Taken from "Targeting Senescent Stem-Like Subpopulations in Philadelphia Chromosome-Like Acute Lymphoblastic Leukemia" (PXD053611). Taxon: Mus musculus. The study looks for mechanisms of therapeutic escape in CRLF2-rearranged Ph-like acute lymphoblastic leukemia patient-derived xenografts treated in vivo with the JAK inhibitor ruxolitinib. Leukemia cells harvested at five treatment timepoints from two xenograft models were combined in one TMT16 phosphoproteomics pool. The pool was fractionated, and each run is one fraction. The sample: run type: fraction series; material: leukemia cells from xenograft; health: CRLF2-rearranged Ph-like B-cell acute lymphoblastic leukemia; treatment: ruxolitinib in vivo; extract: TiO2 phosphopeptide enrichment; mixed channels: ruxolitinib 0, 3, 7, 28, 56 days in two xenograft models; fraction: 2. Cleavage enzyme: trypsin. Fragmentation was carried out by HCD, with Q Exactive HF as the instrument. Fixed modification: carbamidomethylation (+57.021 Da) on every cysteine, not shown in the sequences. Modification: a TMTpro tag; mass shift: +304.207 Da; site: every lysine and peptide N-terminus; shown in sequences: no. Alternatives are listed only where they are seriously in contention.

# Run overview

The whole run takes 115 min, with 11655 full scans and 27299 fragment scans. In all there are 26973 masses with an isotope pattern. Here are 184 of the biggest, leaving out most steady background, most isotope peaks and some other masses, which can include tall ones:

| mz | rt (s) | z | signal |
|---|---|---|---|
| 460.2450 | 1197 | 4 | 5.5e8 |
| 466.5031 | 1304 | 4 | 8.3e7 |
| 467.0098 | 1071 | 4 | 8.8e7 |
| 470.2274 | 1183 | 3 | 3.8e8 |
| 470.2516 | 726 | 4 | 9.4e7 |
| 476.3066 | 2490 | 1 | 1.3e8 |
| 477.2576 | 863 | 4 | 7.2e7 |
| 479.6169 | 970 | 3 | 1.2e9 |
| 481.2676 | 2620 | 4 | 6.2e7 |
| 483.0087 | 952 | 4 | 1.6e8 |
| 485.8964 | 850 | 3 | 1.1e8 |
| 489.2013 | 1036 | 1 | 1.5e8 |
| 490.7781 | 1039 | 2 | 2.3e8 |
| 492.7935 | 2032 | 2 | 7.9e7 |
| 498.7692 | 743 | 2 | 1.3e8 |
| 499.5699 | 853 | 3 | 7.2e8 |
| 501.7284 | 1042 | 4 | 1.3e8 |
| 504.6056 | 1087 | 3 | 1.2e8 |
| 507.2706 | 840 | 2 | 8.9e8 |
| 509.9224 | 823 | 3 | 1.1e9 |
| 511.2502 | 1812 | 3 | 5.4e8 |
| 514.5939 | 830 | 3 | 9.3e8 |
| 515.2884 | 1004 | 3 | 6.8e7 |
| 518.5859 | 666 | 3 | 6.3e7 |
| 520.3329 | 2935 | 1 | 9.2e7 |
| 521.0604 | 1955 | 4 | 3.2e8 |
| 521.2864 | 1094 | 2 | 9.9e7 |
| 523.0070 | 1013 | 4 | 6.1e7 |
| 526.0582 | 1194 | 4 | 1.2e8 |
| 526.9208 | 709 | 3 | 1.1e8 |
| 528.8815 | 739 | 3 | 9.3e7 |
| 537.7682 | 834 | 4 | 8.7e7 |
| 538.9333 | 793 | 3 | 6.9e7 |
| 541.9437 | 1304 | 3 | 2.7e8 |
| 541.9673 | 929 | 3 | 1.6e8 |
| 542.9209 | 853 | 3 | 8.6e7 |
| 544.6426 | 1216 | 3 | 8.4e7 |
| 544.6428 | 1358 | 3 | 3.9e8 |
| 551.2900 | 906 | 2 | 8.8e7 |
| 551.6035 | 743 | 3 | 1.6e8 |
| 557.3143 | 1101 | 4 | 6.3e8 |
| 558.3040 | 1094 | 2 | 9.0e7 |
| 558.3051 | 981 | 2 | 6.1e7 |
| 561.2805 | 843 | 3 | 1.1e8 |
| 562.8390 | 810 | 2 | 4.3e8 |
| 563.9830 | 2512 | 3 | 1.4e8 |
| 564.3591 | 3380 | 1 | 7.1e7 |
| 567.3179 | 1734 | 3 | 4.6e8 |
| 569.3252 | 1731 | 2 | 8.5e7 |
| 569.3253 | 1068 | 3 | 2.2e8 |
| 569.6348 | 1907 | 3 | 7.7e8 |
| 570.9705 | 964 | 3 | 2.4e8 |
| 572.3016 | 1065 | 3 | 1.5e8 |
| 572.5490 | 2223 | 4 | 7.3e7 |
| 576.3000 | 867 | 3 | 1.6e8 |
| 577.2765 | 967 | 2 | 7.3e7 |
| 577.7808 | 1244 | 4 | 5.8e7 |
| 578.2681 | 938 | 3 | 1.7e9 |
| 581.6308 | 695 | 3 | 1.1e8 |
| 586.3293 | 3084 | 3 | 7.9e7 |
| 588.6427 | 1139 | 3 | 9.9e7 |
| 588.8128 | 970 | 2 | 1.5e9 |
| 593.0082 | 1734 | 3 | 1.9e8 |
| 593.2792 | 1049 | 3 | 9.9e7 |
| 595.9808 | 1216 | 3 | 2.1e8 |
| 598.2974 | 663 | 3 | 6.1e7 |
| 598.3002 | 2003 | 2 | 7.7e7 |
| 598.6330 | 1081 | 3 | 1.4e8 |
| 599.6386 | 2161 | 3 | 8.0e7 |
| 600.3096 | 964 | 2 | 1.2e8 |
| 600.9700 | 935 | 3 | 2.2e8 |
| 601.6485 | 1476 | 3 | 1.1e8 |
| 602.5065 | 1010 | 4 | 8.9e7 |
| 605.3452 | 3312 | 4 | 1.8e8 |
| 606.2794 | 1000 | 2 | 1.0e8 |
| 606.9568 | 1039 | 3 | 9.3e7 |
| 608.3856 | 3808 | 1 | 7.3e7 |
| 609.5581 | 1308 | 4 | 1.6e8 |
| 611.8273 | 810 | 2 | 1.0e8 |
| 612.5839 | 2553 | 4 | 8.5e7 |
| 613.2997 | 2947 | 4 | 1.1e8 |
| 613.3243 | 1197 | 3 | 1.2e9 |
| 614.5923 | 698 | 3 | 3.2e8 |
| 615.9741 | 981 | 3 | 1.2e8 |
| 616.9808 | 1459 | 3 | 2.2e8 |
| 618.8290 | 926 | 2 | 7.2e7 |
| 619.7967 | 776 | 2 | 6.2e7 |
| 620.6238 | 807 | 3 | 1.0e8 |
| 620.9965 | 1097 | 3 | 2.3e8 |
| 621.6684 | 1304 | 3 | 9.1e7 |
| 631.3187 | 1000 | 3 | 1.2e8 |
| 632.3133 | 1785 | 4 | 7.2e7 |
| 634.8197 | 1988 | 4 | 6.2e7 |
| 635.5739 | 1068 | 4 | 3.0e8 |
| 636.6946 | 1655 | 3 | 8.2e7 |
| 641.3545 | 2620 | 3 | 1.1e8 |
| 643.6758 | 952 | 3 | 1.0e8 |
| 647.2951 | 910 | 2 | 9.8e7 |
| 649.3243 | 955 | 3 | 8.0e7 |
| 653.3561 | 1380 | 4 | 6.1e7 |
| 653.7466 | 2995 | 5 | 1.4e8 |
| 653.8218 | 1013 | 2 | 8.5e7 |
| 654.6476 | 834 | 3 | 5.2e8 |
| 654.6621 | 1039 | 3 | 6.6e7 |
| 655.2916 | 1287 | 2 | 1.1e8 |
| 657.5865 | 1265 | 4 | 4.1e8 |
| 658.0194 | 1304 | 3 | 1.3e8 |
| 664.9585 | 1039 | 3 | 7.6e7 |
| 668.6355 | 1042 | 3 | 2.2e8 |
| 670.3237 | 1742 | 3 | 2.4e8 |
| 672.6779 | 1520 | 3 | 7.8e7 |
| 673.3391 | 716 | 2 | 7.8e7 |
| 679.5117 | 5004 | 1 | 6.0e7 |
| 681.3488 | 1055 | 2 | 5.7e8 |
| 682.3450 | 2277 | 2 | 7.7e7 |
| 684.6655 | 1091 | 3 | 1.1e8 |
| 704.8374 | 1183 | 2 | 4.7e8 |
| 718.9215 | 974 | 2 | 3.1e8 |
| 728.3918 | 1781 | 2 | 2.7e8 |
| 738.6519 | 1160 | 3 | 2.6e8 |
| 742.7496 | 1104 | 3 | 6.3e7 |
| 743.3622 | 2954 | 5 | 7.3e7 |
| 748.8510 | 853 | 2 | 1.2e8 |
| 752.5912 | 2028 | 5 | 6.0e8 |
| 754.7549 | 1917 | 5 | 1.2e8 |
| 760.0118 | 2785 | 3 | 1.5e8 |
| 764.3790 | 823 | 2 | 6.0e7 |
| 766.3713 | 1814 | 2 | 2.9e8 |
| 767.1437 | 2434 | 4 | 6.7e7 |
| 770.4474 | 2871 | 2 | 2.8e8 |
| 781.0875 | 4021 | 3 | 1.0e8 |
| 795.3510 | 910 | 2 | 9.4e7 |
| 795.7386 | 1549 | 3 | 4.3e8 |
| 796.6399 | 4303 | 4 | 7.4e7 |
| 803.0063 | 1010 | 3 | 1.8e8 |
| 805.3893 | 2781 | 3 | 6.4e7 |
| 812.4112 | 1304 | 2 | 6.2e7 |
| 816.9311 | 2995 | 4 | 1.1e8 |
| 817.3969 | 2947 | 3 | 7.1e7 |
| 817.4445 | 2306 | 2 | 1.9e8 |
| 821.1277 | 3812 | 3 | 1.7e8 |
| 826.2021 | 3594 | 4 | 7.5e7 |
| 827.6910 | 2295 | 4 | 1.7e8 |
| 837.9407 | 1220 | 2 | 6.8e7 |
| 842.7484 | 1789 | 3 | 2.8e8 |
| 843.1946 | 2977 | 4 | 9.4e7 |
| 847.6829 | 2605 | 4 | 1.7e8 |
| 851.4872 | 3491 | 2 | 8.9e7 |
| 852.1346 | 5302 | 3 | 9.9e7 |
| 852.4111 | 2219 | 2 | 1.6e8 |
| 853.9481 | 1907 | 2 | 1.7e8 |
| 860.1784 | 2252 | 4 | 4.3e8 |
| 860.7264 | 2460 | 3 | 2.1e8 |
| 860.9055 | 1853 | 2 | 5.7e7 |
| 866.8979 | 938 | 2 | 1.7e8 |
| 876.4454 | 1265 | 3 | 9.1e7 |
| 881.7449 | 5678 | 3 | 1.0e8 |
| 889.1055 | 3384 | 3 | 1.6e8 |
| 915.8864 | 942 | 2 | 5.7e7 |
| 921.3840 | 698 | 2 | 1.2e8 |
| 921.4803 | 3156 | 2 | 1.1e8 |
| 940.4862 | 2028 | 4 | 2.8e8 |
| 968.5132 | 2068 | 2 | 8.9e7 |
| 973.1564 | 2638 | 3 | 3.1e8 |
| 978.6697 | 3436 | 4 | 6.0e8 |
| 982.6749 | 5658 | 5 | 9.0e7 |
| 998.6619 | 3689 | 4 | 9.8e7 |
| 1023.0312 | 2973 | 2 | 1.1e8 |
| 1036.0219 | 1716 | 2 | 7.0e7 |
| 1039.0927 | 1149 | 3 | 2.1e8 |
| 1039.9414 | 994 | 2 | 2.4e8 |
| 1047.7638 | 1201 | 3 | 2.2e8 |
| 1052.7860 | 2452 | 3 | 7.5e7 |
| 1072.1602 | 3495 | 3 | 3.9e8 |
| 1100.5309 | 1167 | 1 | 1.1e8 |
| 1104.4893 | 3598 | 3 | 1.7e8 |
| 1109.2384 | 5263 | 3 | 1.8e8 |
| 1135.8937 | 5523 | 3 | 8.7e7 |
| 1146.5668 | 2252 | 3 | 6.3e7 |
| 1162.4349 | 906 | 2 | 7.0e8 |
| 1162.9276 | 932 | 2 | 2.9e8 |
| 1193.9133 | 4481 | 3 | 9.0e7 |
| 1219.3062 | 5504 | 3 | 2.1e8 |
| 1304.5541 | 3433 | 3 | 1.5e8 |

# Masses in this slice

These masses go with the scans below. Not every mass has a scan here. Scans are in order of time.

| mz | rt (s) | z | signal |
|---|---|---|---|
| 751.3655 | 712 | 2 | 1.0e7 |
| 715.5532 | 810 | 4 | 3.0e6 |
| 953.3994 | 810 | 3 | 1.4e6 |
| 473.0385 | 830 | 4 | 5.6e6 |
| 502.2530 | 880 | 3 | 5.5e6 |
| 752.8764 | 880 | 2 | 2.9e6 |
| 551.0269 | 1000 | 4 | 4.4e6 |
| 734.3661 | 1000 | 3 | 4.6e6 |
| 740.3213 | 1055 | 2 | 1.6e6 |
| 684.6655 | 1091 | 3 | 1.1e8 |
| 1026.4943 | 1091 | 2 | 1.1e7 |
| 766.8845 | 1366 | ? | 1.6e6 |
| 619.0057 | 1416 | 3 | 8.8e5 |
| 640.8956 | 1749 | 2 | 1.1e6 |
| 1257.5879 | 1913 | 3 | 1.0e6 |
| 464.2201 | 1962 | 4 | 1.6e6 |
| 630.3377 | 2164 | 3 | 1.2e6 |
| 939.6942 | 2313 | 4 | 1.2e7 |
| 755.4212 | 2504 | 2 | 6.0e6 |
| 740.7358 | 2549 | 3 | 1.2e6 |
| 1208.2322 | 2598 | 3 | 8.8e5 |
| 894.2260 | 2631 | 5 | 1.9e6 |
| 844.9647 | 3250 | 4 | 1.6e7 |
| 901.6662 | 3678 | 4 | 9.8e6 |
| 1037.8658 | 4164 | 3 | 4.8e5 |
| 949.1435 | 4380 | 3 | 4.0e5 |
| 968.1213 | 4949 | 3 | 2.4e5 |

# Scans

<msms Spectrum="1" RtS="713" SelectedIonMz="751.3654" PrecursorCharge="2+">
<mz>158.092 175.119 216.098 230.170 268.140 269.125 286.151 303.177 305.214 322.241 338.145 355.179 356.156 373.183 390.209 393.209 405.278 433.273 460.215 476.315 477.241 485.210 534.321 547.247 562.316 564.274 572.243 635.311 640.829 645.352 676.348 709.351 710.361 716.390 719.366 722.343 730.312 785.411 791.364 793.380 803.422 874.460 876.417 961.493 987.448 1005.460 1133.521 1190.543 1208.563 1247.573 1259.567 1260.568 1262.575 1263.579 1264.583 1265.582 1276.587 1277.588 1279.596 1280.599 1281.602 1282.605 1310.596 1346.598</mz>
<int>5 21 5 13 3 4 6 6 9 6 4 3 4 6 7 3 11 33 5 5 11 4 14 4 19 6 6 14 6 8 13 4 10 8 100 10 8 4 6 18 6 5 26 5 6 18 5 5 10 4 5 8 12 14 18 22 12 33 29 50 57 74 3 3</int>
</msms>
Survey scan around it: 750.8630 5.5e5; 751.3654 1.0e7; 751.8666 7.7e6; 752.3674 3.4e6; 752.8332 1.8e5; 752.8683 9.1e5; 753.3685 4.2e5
Putative peptide: QEM[+15.9949]ASASSSQR
Confidence in the match: 0.99
Interpreted peaks:
158.092: y1-17
175.119: y1
286.151: y2-17
303.177: y2
305.214: tag ion
373.183: y3-17
390.209: y3
405.278: a1
433.273: b1
460.215: y4-17
477.241: y4
534.321: a2
547.247: y5-17
562.316: b2
564.274: y5
635.311: y6
645.352: b3-64
709.351: b3
716.390: b4-64
719.366: p-64^2+
722.343: y7
793.380: y8
803.422: b5-64
874.460: b6-64
876.417: y9-64
961.493: b7-64
1005.460: y10-64
1310.596: b10-17

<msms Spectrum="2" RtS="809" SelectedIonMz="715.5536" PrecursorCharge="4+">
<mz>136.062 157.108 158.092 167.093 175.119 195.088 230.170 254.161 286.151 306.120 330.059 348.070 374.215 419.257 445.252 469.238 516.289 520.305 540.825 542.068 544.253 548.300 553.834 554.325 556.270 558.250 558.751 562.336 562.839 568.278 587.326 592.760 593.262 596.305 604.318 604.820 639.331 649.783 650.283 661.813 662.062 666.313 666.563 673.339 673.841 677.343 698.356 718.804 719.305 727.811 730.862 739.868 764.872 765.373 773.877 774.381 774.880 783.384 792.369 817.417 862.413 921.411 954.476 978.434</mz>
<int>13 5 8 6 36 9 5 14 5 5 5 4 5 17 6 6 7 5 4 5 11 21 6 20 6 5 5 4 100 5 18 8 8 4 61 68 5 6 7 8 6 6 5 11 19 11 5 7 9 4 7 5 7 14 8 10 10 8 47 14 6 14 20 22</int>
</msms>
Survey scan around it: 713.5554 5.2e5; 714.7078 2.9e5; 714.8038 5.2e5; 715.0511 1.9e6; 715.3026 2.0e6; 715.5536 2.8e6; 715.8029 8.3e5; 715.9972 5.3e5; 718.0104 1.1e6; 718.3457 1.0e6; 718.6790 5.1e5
Putative peptide: NEEDEGHS[+79.9663]NSS[+79.9663]PRHTEAAAAQR with an M+2 precursor
Confidence in the match: 0.85
Not ruled out: NEEDEGHSNS[+79.9663]S[+79.9663]PRHTEAAAAQR with an M+2 precursor - 0.10
Interpreted peaks under the best match:
157.108: y1-18
158.092: y1-17
167.093: internal GH-28
175.119: y1
195.088: internal GH
254.161: internal PR
286.151: y2-17
374.215: y3
419.257: b1
445.252: y4
516.289: y5
520.305: a2
548.300: b2
558.250: b7^2+
558.751: b7^2+ 13C
587.326: y6
592.760: b8-98^2+
593.262: b8-98^2+ 13C
604.318: y11^2+
604.820: y11^2+ 13C
649.783: b9-98^2+
650.283: b9-98^2+ 13C
677.343: b3
698.356: y7-18
792.369: b4
817.417: y8
921.411: b5
954.476: y9
978.434: b6

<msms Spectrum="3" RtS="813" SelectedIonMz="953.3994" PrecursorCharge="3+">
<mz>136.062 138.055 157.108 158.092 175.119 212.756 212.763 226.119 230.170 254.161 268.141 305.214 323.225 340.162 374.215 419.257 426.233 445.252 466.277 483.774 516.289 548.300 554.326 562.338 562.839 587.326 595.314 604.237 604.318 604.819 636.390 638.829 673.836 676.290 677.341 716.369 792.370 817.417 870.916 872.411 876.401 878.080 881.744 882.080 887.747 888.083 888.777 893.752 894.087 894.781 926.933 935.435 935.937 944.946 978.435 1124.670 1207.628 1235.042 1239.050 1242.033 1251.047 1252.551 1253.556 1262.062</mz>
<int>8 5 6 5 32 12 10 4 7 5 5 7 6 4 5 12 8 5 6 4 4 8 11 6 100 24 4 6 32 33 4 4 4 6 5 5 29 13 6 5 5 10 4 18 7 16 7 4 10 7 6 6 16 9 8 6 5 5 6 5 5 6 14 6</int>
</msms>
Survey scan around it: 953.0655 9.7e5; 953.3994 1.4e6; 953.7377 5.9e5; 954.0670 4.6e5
Putative peptide: NEEDEGHSNS[+79.9663]S[+79.9663]PRHTEAAAAQR with an M+1 precursor
Confidence in the match: 0.50
Not ruled out: NEEDEGHS[+79.9663]NSS[+79.9663]PRHTEAAAAQR with an M+1 precursor - 0.45
Interpreted peaks under the best match:
157.108: y1-18
158.092: y1-17
175.119: y1
305.214: tag ion
374.215: y3
419.257: b1
445.252: y4
516.289: y5
548.300: b2
587.326: y6
595.314: y11-18^2+
604.318: y11^2+
604.819: y11^2+ 13C
638.829: y12-98^2+
677.341: b3
716.369: y7
792.370: b4
817.417: y8
978.435: b6
1207.628: y11

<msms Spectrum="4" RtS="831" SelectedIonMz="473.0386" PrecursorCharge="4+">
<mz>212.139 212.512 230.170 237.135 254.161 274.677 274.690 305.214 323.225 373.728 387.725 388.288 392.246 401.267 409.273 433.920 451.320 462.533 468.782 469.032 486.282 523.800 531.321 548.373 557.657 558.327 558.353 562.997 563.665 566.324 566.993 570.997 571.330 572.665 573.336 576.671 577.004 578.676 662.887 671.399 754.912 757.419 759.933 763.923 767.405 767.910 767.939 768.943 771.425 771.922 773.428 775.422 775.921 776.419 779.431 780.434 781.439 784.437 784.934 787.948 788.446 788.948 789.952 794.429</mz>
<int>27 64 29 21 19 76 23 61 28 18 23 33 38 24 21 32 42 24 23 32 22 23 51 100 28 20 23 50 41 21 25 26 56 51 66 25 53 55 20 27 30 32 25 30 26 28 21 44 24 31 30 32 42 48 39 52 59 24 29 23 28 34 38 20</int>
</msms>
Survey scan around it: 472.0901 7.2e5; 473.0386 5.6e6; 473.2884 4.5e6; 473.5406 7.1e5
Putative peptide: SRPETGRPRPK
Confidence in the match: 0.99
Interpreted peaks:
274.677: b2^2+
274.690: y2^2+
305.214: tag ion
387.725: b4^2+
392.246: b1
401.267: y4^2+
451.320: y1
468.782: p-17^4+
469.032: p-17^4+ 13C
531.321: b2-17
548.373: y2
558.353: y7^2+
757.419: b4-17

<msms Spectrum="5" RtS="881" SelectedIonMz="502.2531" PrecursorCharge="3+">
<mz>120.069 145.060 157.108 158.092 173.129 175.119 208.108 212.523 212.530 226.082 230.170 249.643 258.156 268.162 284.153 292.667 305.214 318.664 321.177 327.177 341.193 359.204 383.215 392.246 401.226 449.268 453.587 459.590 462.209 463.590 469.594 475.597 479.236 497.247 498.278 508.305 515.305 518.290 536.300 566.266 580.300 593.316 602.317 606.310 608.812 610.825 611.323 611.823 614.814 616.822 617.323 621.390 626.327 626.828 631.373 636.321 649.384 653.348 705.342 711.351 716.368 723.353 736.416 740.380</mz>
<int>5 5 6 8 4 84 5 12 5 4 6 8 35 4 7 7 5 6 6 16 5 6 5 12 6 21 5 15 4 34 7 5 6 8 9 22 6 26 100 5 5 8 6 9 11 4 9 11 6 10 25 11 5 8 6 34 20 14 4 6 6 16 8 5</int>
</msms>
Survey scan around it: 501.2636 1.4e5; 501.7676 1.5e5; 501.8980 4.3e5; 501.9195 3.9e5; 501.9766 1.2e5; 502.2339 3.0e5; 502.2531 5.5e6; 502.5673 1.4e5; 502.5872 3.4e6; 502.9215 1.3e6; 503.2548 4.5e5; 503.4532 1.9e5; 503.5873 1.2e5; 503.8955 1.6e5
Putative peptide: SGSISSS[+79.9663]PSRR
Confidence in the match: 0.95
Interpreted peaks:
145.060: internal GS
157.108: y1-18
158.092: y1-17
175.119: y1
249.643: y4-17^2+
258.156: y4^2+
292.667: y5-98^2+
305.214: tag ion
341.193: internal PSR
392.246: b1
401.226: y3-17
449.268: b2
469.594: p-98^3+
498.278: y4-17
508.305: a3
515.305: y4
518.290: b3-18
536.300: b3
621.390: a4
631.373: b4-18
649.384: b4
736.416: b5

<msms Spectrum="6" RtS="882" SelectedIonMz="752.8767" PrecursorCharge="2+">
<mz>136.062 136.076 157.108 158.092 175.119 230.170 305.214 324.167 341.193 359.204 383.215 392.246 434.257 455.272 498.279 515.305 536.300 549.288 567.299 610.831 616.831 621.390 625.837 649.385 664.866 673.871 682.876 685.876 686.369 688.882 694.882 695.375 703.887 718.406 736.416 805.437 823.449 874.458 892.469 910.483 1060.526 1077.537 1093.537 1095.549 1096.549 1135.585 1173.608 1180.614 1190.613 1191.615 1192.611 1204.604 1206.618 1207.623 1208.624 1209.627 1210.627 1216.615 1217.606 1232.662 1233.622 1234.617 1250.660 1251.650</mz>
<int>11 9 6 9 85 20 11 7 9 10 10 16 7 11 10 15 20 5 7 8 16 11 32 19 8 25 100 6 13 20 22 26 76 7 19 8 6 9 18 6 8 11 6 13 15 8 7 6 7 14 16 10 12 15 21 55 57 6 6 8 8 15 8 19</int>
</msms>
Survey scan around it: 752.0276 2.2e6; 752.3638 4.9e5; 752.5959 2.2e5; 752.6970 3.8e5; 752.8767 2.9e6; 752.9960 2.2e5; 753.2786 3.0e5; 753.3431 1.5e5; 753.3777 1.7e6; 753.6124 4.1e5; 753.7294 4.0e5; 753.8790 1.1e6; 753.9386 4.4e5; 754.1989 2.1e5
The same neutral mass as scan 5, at another charge and at about the same time. The peaks in common include scan 5's b1, b3, b4, b5, y1 and y4.
Putative peptide: SGSISSS[+79.9663]PSRR
Confidence in the match: 0.98
Interpreted peaks:
157.108: y1-18
158.092: y1-17
175.119: y1
305.214: tag ion
341.193: internal PSR
392.246: b1
498.279: y4-17
515.305: y4
536.300: b3
616.831: b10-98^2+
621.390: a4
649.385: b4
703.887: p-98^2+
718.406: b5-18
736.416: b5
805.437: b6-18
823.449: b6
892.469: b7-98
1232.662: b10-98

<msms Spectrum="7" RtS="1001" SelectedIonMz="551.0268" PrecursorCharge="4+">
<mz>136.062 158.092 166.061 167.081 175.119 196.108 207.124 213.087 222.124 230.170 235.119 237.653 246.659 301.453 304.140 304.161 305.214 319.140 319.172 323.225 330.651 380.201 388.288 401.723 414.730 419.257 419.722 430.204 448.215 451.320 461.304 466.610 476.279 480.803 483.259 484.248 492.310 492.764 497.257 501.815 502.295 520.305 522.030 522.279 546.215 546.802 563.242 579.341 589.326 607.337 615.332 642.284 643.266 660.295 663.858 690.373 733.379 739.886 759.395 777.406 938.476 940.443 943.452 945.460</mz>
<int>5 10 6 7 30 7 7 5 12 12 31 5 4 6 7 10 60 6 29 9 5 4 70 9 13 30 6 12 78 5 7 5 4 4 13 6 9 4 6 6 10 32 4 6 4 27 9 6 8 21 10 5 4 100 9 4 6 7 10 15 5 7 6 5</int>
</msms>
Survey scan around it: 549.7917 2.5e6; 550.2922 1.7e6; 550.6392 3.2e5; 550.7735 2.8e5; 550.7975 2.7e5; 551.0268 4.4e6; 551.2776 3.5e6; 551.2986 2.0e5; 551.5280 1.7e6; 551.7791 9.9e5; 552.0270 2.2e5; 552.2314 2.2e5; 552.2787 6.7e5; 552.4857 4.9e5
Putative peptide: NTSTS[+79.9663]PHKPDEGSR
Confidence in the match: 0.85
Not ruled out: NTST[+79.9663]SPHKPDEGSR - 0.10
Interpreted peaks under the best match:
158.092: y1-17
175.119: y1
207.124: internal PH-28
213.087: internal PD
235.119: internal PH
305.214: tag ion
319.172: y3
330.651: y6^2+
419.257: b1
430.204: y4-18
448.215: y4
492.310: a2
502.295: b2-18
520.305: b2
546.215: y5-17
546.802: y7^2+
563.242: y5
579.341: a3
589.326: b3-18
607.337: b3
615.332: y8^2+
642.284: y6-18
643.266: y6-17
660.295: y6
663.858: y9^2+
690.373: b4-18
777.406: b5-98

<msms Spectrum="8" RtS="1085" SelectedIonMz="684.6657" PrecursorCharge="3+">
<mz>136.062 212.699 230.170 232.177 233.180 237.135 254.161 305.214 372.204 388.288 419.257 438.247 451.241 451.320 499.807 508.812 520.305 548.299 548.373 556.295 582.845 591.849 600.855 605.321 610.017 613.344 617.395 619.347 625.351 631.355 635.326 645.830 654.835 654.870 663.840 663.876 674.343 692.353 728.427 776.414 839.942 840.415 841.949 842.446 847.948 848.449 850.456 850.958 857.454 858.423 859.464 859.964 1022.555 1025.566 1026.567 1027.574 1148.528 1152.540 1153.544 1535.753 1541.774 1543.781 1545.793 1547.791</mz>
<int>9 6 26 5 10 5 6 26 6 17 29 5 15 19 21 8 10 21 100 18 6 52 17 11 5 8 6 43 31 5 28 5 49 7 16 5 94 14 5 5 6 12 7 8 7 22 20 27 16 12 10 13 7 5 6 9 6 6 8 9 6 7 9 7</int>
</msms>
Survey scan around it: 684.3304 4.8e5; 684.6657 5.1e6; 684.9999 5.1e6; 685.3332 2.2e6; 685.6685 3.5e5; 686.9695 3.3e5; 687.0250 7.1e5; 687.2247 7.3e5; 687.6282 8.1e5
Putative peptide: NEGS[+79.9663]PSPRQS[+79.9663]PK
Confidence in the match: 0.60
Not ruled out: NEGSPS[+79.9663]PRQS[+79.9663]PK - 0.40
Interpreted peaks under the best match:
305.214: tag ion
419.257: b1
438.247: internal PSPR
451.320: y1
499.807: y6-98^2+
520.305: a2
548.299: b2
548.373: y2
556.295: b8-98^2+
591.849: y8-98^2+
605.321: b3
617.395: y3-98
674.343: b4-98
858.423: b6-98
1535.753: y11-98

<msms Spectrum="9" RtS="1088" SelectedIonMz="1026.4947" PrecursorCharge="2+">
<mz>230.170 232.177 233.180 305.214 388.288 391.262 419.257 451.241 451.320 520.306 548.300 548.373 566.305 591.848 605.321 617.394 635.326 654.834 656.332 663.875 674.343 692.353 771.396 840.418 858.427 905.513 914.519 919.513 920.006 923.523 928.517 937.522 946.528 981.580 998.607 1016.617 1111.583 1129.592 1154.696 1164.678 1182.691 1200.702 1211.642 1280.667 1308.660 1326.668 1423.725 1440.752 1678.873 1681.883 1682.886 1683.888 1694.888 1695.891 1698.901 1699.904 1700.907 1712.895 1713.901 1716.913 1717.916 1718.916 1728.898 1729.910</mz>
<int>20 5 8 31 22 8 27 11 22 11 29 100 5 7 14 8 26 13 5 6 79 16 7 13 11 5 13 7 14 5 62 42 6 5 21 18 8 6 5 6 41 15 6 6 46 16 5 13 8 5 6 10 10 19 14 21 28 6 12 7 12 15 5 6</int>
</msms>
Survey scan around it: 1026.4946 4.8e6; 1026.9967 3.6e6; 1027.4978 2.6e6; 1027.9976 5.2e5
Putative peptide: NEGS[+79.9663]PSPRQS[+79.9663]PK
Confidence in the match: 0.95
Interpreted peaks:
305.214: tag ion
391.262: a1
419.257: b1
451.320: y1
520.306: a2
548.300: b2
548.373: y2
566.305: internal PSPRQ
591.848: y8-98^2+
605.321: b3
617.394: y3-98
674.343: b4-98
771.396: b5-98
858.427: b6-98
998.607: y6-98
1111.583: b8-98
1182.691: y8-98
1280.667: y8

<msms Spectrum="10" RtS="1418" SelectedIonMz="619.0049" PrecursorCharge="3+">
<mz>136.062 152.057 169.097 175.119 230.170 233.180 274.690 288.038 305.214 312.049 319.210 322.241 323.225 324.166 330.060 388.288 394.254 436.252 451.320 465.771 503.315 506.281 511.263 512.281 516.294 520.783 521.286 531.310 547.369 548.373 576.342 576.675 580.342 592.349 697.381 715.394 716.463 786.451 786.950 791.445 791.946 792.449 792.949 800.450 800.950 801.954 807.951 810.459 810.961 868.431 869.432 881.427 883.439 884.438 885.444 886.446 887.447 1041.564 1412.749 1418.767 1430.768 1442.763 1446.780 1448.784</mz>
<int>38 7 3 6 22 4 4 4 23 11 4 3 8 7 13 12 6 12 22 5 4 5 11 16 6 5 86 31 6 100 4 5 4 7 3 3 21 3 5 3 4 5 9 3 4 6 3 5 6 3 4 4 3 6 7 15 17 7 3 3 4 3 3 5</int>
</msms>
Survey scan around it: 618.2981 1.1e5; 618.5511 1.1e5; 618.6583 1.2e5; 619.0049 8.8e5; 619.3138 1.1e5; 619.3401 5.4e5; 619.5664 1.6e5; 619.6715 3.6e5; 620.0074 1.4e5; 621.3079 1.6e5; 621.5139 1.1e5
Putative peptide: PEPSRST[+79.9663]PAPK
Confidence in the match: 0.85
Not ruled out: PEPSRS[+79.9663]TPAPK - 0.10
Interpreted peaks under the best match:
169.097: internal PA
274.690: y2^2+
305.214: tag ion
436.252: b5^2+
451.320: y1
503.315: a2
521.286: b7-98^2+
531.310: b2
548.373: y2
697.381: b4-18
715.394: b4
716.463: y4
1041.564: b7-98

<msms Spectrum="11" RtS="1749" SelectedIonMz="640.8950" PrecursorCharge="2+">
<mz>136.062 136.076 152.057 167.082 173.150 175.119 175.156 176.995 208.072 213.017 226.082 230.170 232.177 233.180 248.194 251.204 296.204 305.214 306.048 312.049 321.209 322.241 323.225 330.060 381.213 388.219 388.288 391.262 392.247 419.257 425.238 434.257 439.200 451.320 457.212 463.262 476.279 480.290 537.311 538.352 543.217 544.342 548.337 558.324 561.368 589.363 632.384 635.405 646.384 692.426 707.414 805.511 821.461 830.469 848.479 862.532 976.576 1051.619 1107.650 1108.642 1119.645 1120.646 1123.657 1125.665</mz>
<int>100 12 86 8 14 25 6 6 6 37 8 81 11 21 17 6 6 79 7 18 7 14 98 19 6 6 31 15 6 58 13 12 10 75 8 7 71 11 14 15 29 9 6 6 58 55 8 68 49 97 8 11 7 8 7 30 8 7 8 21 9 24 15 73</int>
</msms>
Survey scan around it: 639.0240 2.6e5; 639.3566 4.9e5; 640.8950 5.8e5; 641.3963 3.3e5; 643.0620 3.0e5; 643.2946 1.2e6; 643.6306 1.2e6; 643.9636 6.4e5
Putative peptide: NGLGPSK
Confidence in the match: 0.99
Interpreted peaks:
305.214: tag ion
391.262: a1
419.257: b1
451.320: y1
476.279: b2
538.352: y2
561.368: a3
589.363: b3
632.384: p-17^2+
635.405: y3
646.384: b4
692.426: y4
805.511: y5
830.469: b6
862.532: y6

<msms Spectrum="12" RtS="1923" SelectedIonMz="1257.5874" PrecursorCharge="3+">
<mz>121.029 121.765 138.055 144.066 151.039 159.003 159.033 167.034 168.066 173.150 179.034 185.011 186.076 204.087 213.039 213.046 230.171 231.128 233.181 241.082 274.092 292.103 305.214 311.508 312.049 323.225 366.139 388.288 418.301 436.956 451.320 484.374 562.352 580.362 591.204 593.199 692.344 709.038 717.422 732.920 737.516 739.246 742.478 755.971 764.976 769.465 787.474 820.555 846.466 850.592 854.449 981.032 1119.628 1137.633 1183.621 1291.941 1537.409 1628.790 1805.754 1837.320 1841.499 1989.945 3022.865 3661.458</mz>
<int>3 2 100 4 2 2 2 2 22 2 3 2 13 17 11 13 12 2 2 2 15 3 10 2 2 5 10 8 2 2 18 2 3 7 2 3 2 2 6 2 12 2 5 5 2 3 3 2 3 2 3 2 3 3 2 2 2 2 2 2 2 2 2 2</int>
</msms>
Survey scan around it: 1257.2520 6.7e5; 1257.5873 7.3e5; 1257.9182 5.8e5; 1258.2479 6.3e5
Putative peptide: KM[+15.9949]S[+79.9663]DDDEDDEEEYGKEEHEK with an M+1 precursor
Confidence in the match: 0.55
Not ruled out: KM[+15.9949]SDDDEDDEEEY[+79.9663]GKEEHEK with an M+1 precursor - 0.35
Interpreted peaks under the best match:
305.214: tag ion
451.320: y1
562.352: y2-18
580.362: y2
717.422: y3
732.920: y7^2+
737.516: b1
820.555: b2-64
846.466: y4
1183.621: b5-98

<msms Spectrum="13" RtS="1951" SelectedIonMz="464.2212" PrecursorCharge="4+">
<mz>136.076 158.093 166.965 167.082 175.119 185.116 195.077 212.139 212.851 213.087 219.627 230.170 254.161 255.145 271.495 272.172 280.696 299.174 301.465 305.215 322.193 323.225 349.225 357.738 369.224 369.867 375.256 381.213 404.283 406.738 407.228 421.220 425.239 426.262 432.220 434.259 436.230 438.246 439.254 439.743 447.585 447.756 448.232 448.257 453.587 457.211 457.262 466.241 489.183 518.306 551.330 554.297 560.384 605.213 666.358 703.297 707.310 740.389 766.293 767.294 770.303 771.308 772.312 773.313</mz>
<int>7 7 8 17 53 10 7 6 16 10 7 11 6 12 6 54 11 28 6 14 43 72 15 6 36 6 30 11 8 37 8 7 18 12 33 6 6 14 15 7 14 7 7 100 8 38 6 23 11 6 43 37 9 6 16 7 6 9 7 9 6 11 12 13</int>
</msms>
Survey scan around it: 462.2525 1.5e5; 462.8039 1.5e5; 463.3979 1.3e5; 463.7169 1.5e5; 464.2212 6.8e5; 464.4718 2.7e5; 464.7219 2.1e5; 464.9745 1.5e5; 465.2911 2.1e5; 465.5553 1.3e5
Putative peptide: VRHDT[+79.9663]PDLS[+79.9663]PPR
Confidence in the match: 0.99
Interpreted peaks:
158.093: y1-17
175.119: y1
185.116: y3^2+
213.087: internal PD
219.627: y4-98^2+
254.161: y2-18
255.145: y2-17
271.495: b4^3+
272.172: y2
280.696: b2^2+
305.215: tag ion
349.225: b3^2+
369.224: y3
404.283: b1
406.738: b4^2+
438.246: y4-98
448.257: b5-98^2+
551.330: y5-98
554.297: b7-98^2+
560.384: b2
666.358: y6-98

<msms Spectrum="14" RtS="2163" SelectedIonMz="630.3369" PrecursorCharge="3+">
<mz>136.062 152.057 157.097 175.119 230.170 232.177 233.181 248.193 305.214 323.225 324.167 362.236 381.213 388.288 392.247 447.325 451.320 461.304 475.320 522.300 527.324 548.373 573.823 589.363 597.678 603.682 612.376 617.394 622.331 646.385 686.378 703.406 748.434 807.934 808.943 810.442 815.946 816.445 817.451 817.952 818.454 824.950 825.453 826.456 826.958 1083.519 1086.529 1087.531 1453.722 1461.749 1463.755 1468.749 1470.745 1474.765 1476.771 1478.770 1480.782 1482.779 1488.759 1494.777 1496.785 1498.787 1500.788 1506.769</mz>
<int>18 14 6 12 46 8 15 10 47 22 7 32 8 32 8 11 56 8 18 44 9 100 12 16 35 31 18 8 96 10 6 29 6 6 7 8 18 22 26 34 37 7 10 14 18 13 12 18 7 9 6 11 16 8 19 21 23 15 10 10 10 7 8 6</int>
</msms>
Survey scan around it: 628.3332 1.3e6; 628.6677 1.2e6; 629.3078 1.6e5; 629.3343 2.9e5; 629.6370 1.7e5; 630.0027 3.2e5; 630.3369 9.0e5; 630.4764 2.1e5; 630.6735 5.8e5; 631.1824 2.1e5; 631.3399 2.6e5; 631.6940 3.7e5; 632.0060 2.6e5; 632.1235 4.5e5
Putative peptide: GINGGPSRMS[+79.9663]PK
Confidence in the match: 0.99
Interpreted peaks:
305.214: tag ion
362.236: b1
447.325: a2
451.320: y1
475.320: b2
522.300: b8^2+
548.373: y2
589.363: b3
597.678: p-98^3+
617.394: y3-98
622.331: b10-98^2+
646.385: b4
686.378: b5-17
703.406: b5
748.434: y4-98

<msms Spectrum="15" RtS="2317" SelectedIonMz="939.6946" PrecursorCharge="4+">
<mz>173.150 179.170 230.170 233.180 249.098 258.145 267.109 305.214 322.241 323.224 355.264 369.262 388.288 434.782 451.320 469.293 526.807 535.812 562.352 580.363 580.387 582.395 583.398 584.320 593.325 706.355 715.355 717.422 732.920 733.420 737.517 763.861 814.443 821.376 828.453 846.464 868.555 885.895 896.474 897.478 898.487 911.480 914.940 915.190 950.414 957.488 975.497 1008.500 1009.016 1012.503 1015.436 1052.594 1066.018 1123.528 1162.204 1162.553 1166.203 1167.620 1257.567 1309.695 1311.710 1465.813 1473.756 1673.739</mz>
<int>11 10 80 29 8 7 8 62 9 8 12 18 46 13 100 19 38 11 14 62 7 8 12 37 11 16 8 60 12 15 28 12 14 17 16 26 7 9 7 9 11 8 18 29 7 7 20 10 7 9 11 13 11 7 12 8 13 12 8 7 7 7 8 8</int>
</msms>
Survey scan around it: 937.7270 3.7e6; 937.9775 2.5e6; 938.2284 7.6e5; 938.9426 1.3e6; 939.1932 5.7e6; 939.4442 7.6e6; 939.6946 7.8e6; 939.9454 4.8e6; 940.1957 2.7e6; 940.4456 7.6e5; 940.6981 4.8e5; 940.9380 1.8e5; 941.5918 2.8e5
Putative peptide: KMS[+79.9663]DDDEDDEEEYGKEEHEK with an M+2 precursor
Confidence in the match: 0.99
Interpreted peaks:
249.098: internal EH-18
267.109: internal EH
305.214: tag ion
369.262: b1^2+
434.782: b2^2+
451.320: y1
469.293: b3-98^2+
526.807: b4-98^2+
562.352: y2-18
580.363: y2
584.320: b5-98^2+
706.355: b7-98^2+
717.422: y3
732.920: y7^2+
733.420: y7^2+ 13C
737.517: b1
763.861: b8-98^2+
814.443: y8^2+
821.376: b9-98^2+
828.453: y4-18
846.464: y4
868.555: b2
885.895: b10-98^2+
957.488: y5-18

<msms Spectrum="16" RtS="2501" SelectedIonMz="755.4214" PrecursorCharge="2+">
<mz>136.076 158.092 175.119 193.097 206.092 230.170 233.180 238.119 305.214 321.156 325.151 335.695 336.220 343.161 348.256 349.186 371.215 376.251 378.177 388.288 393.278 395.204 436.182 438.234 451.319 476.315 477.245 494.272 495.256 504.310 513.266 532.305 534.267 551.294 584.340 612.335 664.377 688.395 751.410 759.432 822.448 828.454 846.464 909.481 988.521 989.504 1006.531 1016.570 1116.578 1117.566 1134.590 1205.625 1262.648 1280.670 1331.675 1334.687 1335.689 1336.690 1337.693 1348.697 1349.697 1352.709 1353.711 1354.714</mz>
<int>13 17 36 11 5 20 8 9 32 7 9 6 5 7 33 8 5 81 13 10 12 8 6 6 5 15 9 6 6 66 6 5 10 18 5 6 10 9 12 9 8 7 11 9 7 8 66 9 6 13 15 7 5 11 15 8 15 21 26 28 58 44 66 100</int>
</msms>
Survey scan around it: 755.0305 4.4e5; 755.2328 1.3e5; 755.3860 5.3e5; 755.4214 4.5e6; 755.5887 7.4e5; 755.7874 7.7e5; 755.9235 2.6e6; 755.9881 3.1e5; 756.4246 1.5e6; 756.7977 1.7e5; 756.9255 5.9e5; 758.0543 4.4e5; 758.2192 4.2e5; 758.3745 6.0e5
Putative peptide: AQPSASLGVGYR
Confidence in the match: 0.99
Interpreted peaks:
136.076: imm. Y
158.092: y1-17
175.119: y1
305.214: tag ion
321.156: y2-17
343.161: internal PSAS
348.256: a1
376.251: b1
378.177: y3-17
395.204: y3
476.315: a2
477.245: y4-17
494.272: y4
495.256: y10-17^2+
504.310: b2
513.266: internal PSASLG
534.267: y5-17
551.294: y5
584.340: b3-17
664.377: y6
688.395: b4
751.410: y7
759.432: b5
822.448: y8
828.454: b6-18
846.464: b6
909.481: y9
988.521: y10-18
989.504: y10-17
1006.531: y10
1016.570: b8
1116.578: y11-18
1117.566: y11-17
1134.590: y11

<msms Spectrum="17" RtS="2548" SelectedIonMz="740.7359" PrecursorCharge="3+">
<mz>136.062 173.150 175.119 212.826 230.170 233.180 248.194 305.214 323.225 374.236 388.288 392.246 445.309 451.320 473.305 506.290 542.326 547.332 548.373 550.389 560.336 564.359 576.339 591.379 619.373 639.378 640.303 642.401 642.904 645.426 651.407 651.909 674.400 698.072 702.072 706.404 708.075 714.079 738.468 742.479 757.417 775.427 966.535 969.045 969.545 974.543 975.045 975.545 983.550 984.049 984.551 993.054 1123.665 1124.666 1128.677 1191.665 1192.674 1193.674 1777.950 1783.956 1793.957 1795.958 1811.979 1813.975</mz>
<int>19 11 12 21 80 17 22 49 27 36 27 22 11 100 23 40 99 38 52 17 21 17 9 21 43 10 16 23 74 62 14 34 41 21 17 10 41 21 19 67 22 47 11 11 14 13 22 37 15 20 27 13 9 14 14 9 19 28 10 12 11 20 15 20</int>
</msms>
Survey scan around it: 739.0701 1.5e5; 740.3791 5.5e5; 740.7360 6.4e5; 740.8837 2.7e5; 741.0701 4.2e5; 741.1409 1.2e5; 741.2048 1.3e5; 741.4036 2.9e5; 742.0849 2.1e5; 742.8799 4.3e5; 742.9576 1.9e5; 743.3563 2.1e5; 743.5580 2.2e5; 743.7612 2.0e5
Putative peptide: SNLSS[+79.9663]PVRQESTVK
Confidence in the match: 0.98
Interpreted peaks:
305.214: tag ion
392.246: b1
451.320: y1
506.290: b2
550.389: y2
576.339: y7^2+
591.379: a3
619.373: b3
674.400: y9^2+
706.404: b4
708.075: p-98^3+
738.468: y4
775.427: b5-98

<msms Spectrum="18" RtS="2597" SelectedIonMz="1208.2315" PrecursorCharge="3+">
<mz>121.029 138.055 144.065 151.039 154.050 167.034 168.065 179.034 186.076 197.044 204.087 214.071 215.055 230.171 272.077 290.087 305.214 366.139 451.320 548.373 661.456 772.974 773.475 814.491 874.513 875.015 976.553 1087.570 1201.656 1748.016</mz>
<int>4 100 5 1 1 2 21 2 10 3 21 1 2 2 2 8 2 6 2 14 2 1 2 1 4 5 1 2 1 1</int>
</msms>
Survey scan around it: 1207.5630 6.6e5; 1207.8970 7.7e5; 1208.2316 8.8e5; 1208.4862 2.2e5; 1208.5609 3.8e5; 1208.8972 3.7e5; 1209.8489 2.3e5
Putative peptide: NNLTHLPK carrying about 2077 Da of N-glycan of unsettled composition, taking the precursor as the M+1 isotope peak
Confidence in the match: 0.90
Interpreted peaks:
138.055: ox HexNAc fragment
144.065: ox HexNAc fragment
168.065: ox HexNAc-2H2O
186.076: ox HexNAc-H2O
204.087: ox HexNAc
305.214: tag ion
366.139: ox HexHexNAc
451.320: y1
548.373: y2
661.456: y3
772.974: Y0^2+
773.475: Y0^2+ 13C
874.513: Y1^2+
875.015: Y1^2+ 13C
1748.016: Y1

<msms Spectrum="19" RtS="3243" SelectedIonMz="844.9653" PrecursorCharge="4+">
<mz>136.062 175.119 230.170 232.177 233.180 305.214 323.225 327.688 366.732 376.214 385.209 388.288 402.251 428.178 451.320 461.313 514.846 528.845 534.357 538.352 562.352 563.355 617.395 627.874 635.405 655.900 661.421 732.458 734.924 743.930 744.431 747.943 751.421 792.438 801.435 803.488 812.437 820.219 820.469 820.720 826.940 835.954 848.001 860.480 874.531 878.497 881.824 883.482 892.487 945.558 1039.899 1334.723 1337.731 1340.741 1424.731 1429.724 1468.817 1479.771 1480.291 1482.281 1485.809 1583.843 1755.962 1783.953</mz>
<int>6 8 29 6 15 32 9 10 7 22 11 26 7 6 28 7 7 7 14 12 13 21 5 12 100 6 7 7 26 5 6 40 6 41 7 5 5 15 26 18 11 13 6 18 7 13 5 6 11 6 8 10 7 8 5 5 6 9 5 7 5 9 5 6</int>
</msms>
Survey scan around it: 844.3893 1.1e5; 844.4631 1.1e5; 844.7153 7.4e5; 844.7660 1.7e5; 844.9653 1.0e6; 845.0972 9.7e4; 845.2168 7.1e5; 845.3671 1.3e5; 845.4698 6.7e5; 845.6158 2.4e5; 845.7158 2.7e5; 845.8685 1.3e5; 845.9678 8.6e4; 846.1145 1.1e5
Putative peptide: RKYS[+79.9663]EVDDSLPSGGEKPSK with an M+1 precursor
Confidence in the match: 0.99
Interpreted peaks:
305.214: tag ion
385.209: internal SLPS
428.178: internal PSGGE
451.320: y1
461.313: b1
528.845: b3^2+
534.357: y4^2+
538.352: y2
562.352: internal EK
563.355: b4-98^2+
617.395: y3-18
627.874: b5-98^2+
635.405: y3
655.900: y7^2+
734.924: b7-98^2+
747.943: y9^2+
792.438: b8-98^2+
820.219: p-98^4+
820.469: p-98^4+ 13C
820.720: p-98^4+ 13C2
835.954: b9-98^2+
848.001: y11^2+
860.480: internal PSGGEK
892.487: b10-98^2+
1334.723: b5-18

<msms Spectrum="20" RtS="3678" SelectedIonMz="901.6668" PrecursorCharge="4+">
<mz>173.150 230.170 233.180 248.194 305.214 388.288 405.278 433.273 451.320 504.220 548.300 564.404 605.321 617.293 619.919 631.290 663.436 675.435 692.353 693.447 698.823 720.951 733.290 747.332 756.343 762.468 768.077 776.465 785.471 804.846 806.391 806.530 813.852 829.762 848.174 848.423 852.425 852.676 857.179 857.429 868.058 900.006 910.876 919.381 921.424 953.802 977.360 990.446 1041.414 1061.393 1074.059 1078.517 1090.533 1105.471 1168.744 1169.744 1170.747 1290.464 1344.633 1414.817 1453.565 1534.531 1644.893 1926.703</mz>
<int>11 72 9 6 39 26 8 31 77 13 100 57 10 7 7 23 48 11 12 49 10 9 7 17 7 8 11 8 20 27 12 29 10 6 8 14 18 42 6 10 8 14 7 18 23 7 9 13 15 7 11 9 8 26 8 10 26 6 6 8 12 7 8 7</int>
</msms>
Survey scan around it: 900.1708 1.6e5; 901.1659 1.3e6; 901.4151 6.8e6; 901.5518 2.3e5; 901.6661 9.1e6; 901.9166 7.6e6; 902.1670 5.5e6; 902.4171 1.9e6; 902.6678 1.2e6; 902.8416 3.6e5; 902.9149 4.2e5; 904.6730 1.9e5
Putative peptide: QN[+0.9840]GSNDSDRYS[+79.9663]DNDEDS[+79.9663]KIELK with an M+1 precursor
Confidence in the match: 0.90
Interpreted peaks:
305.214: tag ion
405.278: a1
433.273: b1
451.320: y1
548.300: b2
564.404: y2
605.321: b3
619.919: y5^2+
631.290: b9-18^2+
675.435: y3-18
692.353: b4
693.447: y3
756.343: b11-98^2+
776.465: y8-98^2+
806.391: b5
806.530: y4
813.852: b12-98^2+
921.424: b6
990.446: b7-18
1105.471: b8-18

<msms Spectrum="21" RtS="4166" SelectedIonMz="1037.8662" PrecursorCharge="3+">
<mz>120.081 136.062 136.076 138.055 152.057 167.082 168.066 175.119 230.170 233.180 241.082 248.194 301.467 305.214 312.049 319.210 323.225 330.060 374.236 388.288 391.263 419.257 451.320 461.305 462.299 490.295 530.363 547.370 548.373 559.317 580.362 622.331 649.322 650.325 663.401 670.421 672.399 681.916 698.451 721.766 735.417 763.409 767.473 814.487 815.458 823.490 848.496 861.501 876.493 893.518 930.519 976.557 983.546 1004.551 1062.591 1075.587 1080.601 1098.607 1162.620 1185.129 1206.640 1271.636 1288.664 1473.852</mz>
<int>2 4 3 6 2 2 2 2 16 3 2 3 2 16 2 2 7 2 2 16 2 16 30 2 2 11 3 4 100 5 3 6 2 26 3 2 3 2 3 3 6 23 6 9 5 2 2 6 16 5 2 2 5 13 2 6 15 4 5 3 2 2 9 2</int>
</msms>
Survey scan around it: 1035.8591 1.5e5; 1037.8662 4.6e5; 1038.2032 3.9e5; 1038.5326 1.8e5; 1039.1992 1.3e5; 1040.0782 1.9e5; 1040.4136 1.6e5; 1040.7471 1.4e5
Putative peptide: NACILQASGS[+79.9663]PPAKS[+79.9663]PTDPK
Confidence in the match: 0.98
Interpreted peaks:
305.214: tag ion
391.263: a1
419.257: b1
451.320: y1
462.299: a2
490.295: b2
530.363: y2-18
548.373: y2
622.331: a3
650.325: b3
663.401: y3
681.916: y7-98^2+
698.451: internal PPAK
735.417: a4
763.409: b4
814.487: y10-98^2+
848.496: a5
861.501: y5
876.493: b5
930.519: y6-98
976.557: a6
1004.551: b6
1075.587: b7
1162.620: b8
1288.664: b10-98

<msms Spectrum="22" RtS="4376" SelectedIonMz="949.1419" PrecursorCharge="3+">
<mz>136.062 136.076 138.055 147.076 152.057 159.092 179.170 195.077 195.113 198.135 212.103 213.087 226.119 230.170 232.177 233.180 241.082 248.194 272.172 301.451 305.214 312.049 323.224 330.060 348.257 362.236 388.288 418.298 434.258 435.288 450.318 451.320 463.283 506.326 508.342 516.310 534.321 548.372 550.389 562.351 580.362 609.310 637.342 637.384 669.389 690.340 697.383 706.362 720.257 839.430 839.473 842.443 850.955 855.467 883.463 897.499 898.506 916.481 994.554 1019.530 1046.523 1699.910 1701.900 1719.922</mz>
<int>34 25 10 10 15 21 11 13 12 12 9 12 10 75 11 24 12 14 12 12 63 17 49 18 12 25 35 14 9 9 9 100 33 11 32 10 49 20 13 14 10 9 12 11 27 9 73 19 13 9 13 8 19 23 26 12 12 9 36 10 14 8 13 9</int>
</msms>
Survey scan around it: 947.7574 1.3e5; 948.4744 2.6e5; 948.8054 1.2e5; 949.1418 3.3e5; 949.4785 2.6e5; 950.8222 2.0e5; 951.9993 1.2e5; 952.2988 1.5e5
Putative peptide: GTAYWYPPGSAARS[+79.9663]PPYEGK with an M+2 precursor
Confidence in the match: 0.85
Not ruled out: GTAYWYPPGS[+79.9663]AARSPPYEGK with an M+2 precursor - 0.15
Interpreted peaks under the best match:
136.076: imm. Y
159.092: imm. W
305.214: tag ion
362.236: b1
435.288: a2
451.320: y1
463.283: b2
506.326: a3
508.342: y2
516.310: b3-18
534.321: b3
637.384: y3
669.389: a4
697.383: b4
855.467: a5
883.463: b5
897.499: y5
898.506: y5 13C
994.554: y6
1046.523: b6
1699.910: y14-98

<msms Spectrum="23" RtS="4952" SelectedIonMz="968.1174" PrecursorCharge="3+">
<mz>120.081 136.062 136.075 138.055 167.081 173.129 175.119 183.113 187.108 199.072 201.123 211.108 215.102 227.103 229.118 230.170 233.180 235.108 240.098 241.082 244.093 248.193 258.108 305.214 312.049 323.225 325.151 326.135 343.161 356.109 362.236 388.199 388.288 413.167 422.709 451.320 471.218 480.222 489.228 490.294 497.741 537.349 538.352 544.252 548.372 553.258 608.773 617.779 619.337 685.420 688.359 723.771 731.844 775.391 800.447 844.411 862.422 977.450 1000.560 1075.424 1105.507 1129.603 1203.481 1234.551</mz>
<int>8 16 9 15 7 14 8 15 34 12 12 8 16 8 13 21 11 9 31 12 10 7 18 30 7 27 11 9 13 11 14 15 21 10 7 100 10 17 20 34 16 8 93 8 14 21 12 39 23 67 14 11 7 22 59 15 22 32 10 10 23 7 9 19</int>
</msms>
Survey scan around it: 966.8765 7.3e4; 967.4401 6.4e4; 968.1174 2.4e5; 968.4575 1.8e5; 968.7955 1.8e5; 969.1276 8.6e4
Putative peptide: GQES[+79.9663]SSDQEQVDVESIDFSK
Confidence in the match: 0.65
Not ruled out: GQESS[+79.9663]SDQEQVDVESIDFSK - 0.30; GQESSS[+79.9663]DQEQVDVESIDFSK - 0.05
Interpreted peaks under the best match:
120.081: imm. F
173.129: internal SI-28
183.113: internal SI-18
187.108: internal VD-28
201.123: internal SI
211.108: internal VE-18
215.102: internal VD
229.118: internal VE
235.108: internal FS
240.098: internal QE-18
244.093: internal DQ
258.108: internal QE
305.214: tag ion
343.161: internal QVD
362.236: b1
451.320: y1
490.294: b2
538.352: y2
619.337: b3
685.420: y3
688.359: b4-98
775.391: b5-98
800.447: y4
862.422: b6-98
977.450: b7-98
1000.560: y6
1075.424: b7
1105.507: b8-98
1129.603: y7
1203.481: b8
1234.551: b9-98

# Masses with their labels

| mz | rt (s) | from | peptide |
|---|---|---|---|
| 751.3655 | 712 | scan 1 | QEM[+15.9949]ASASSSQR |
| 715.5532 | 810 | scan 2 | NEEDEGHS[+79.9663]NSS[+79.9663]PRHTEAAAAQR with an M+2 precursor (site uncertain) |
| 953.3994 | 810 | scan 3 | NEEDEGHSNS[+79.9663]S[+79.9663]PRHTEAAAAQR with an M+1 precursor (site uncertain) |
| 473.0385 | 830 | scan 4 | SRPETGRPRPK |
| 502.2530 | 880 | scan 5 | SGSISSS[+79.9663]PSRR |
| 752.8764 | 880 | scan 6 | SGSISSS[+79.9663]PSRR |
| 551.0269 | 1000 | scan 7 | NTSTS[+79.9663]PHKPDEGSR (site uncertain) |
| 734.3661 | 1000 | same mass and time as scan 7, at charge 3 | NTSTS[+79.9663]PHKPDEGSR (site uncertain) |
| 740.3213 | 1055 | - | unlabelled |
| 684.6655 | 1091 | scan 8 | NEGS[+79.9663]PSPRQS[+79.9663]PK (site uncertain) |
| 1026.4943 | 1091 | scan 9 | NEGS[+79.9663]PSPRQS[+79.9663]PK |
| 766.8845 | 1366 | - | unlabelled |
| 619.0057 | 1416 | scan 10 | PEPSRST[+79.9663]PAPK (site uncertain) |
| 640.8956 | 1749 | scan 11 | NGLGPSK |
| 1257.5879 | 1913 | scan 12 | KM[+15.9949]S[+79.9663]DDDEDDEEEYGKEEHEK with an M+1 precursor (site uncertain) |
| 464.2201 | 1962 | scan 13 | VRHDT[+79.9663]PDLS[+79.9663]PPR |
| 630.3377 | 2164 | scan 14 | GINGGPSRMS[+79.9663]PK |
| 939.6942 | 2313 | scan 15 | KMS[+79.9663]DDDEDDEEEYGKEEHEK with an M+2 precursor |
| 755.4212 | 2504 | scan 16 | AQPSASLGVGYR |
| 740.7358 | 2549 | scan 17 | SNLSS[+79.9663]PVRQESTVK |
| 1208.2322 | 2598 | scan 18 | NNLTHLPK carrying about 2077 Da of N-glycan of unsettled composition, taking the precursor as the M+1 isotope peak |
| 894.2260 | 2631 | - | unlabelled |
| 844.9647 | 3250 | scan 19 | RKYS[+79.9663]EVDDSLPSGGEKPSK with an M+1 precursor |
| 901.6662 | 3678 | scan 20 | QN[+0.9840]GSNDSDRYS[+79.9663]DNDEDS[+79.9663]KIELK with an M+1 precursor |
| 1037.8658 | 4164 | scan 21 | NACILQASGS[+79.9663]PPAKS[+79.9663]PTDPK |
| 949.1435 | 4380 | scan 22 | GTAYWYPPGSAARS[+79.9663]PPYEGK with an M+2 precursor (site uncertain) |
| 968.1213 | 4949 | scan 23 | GQES[+79.9663]SSDQEQVDVESIDFSK (site uncertain) |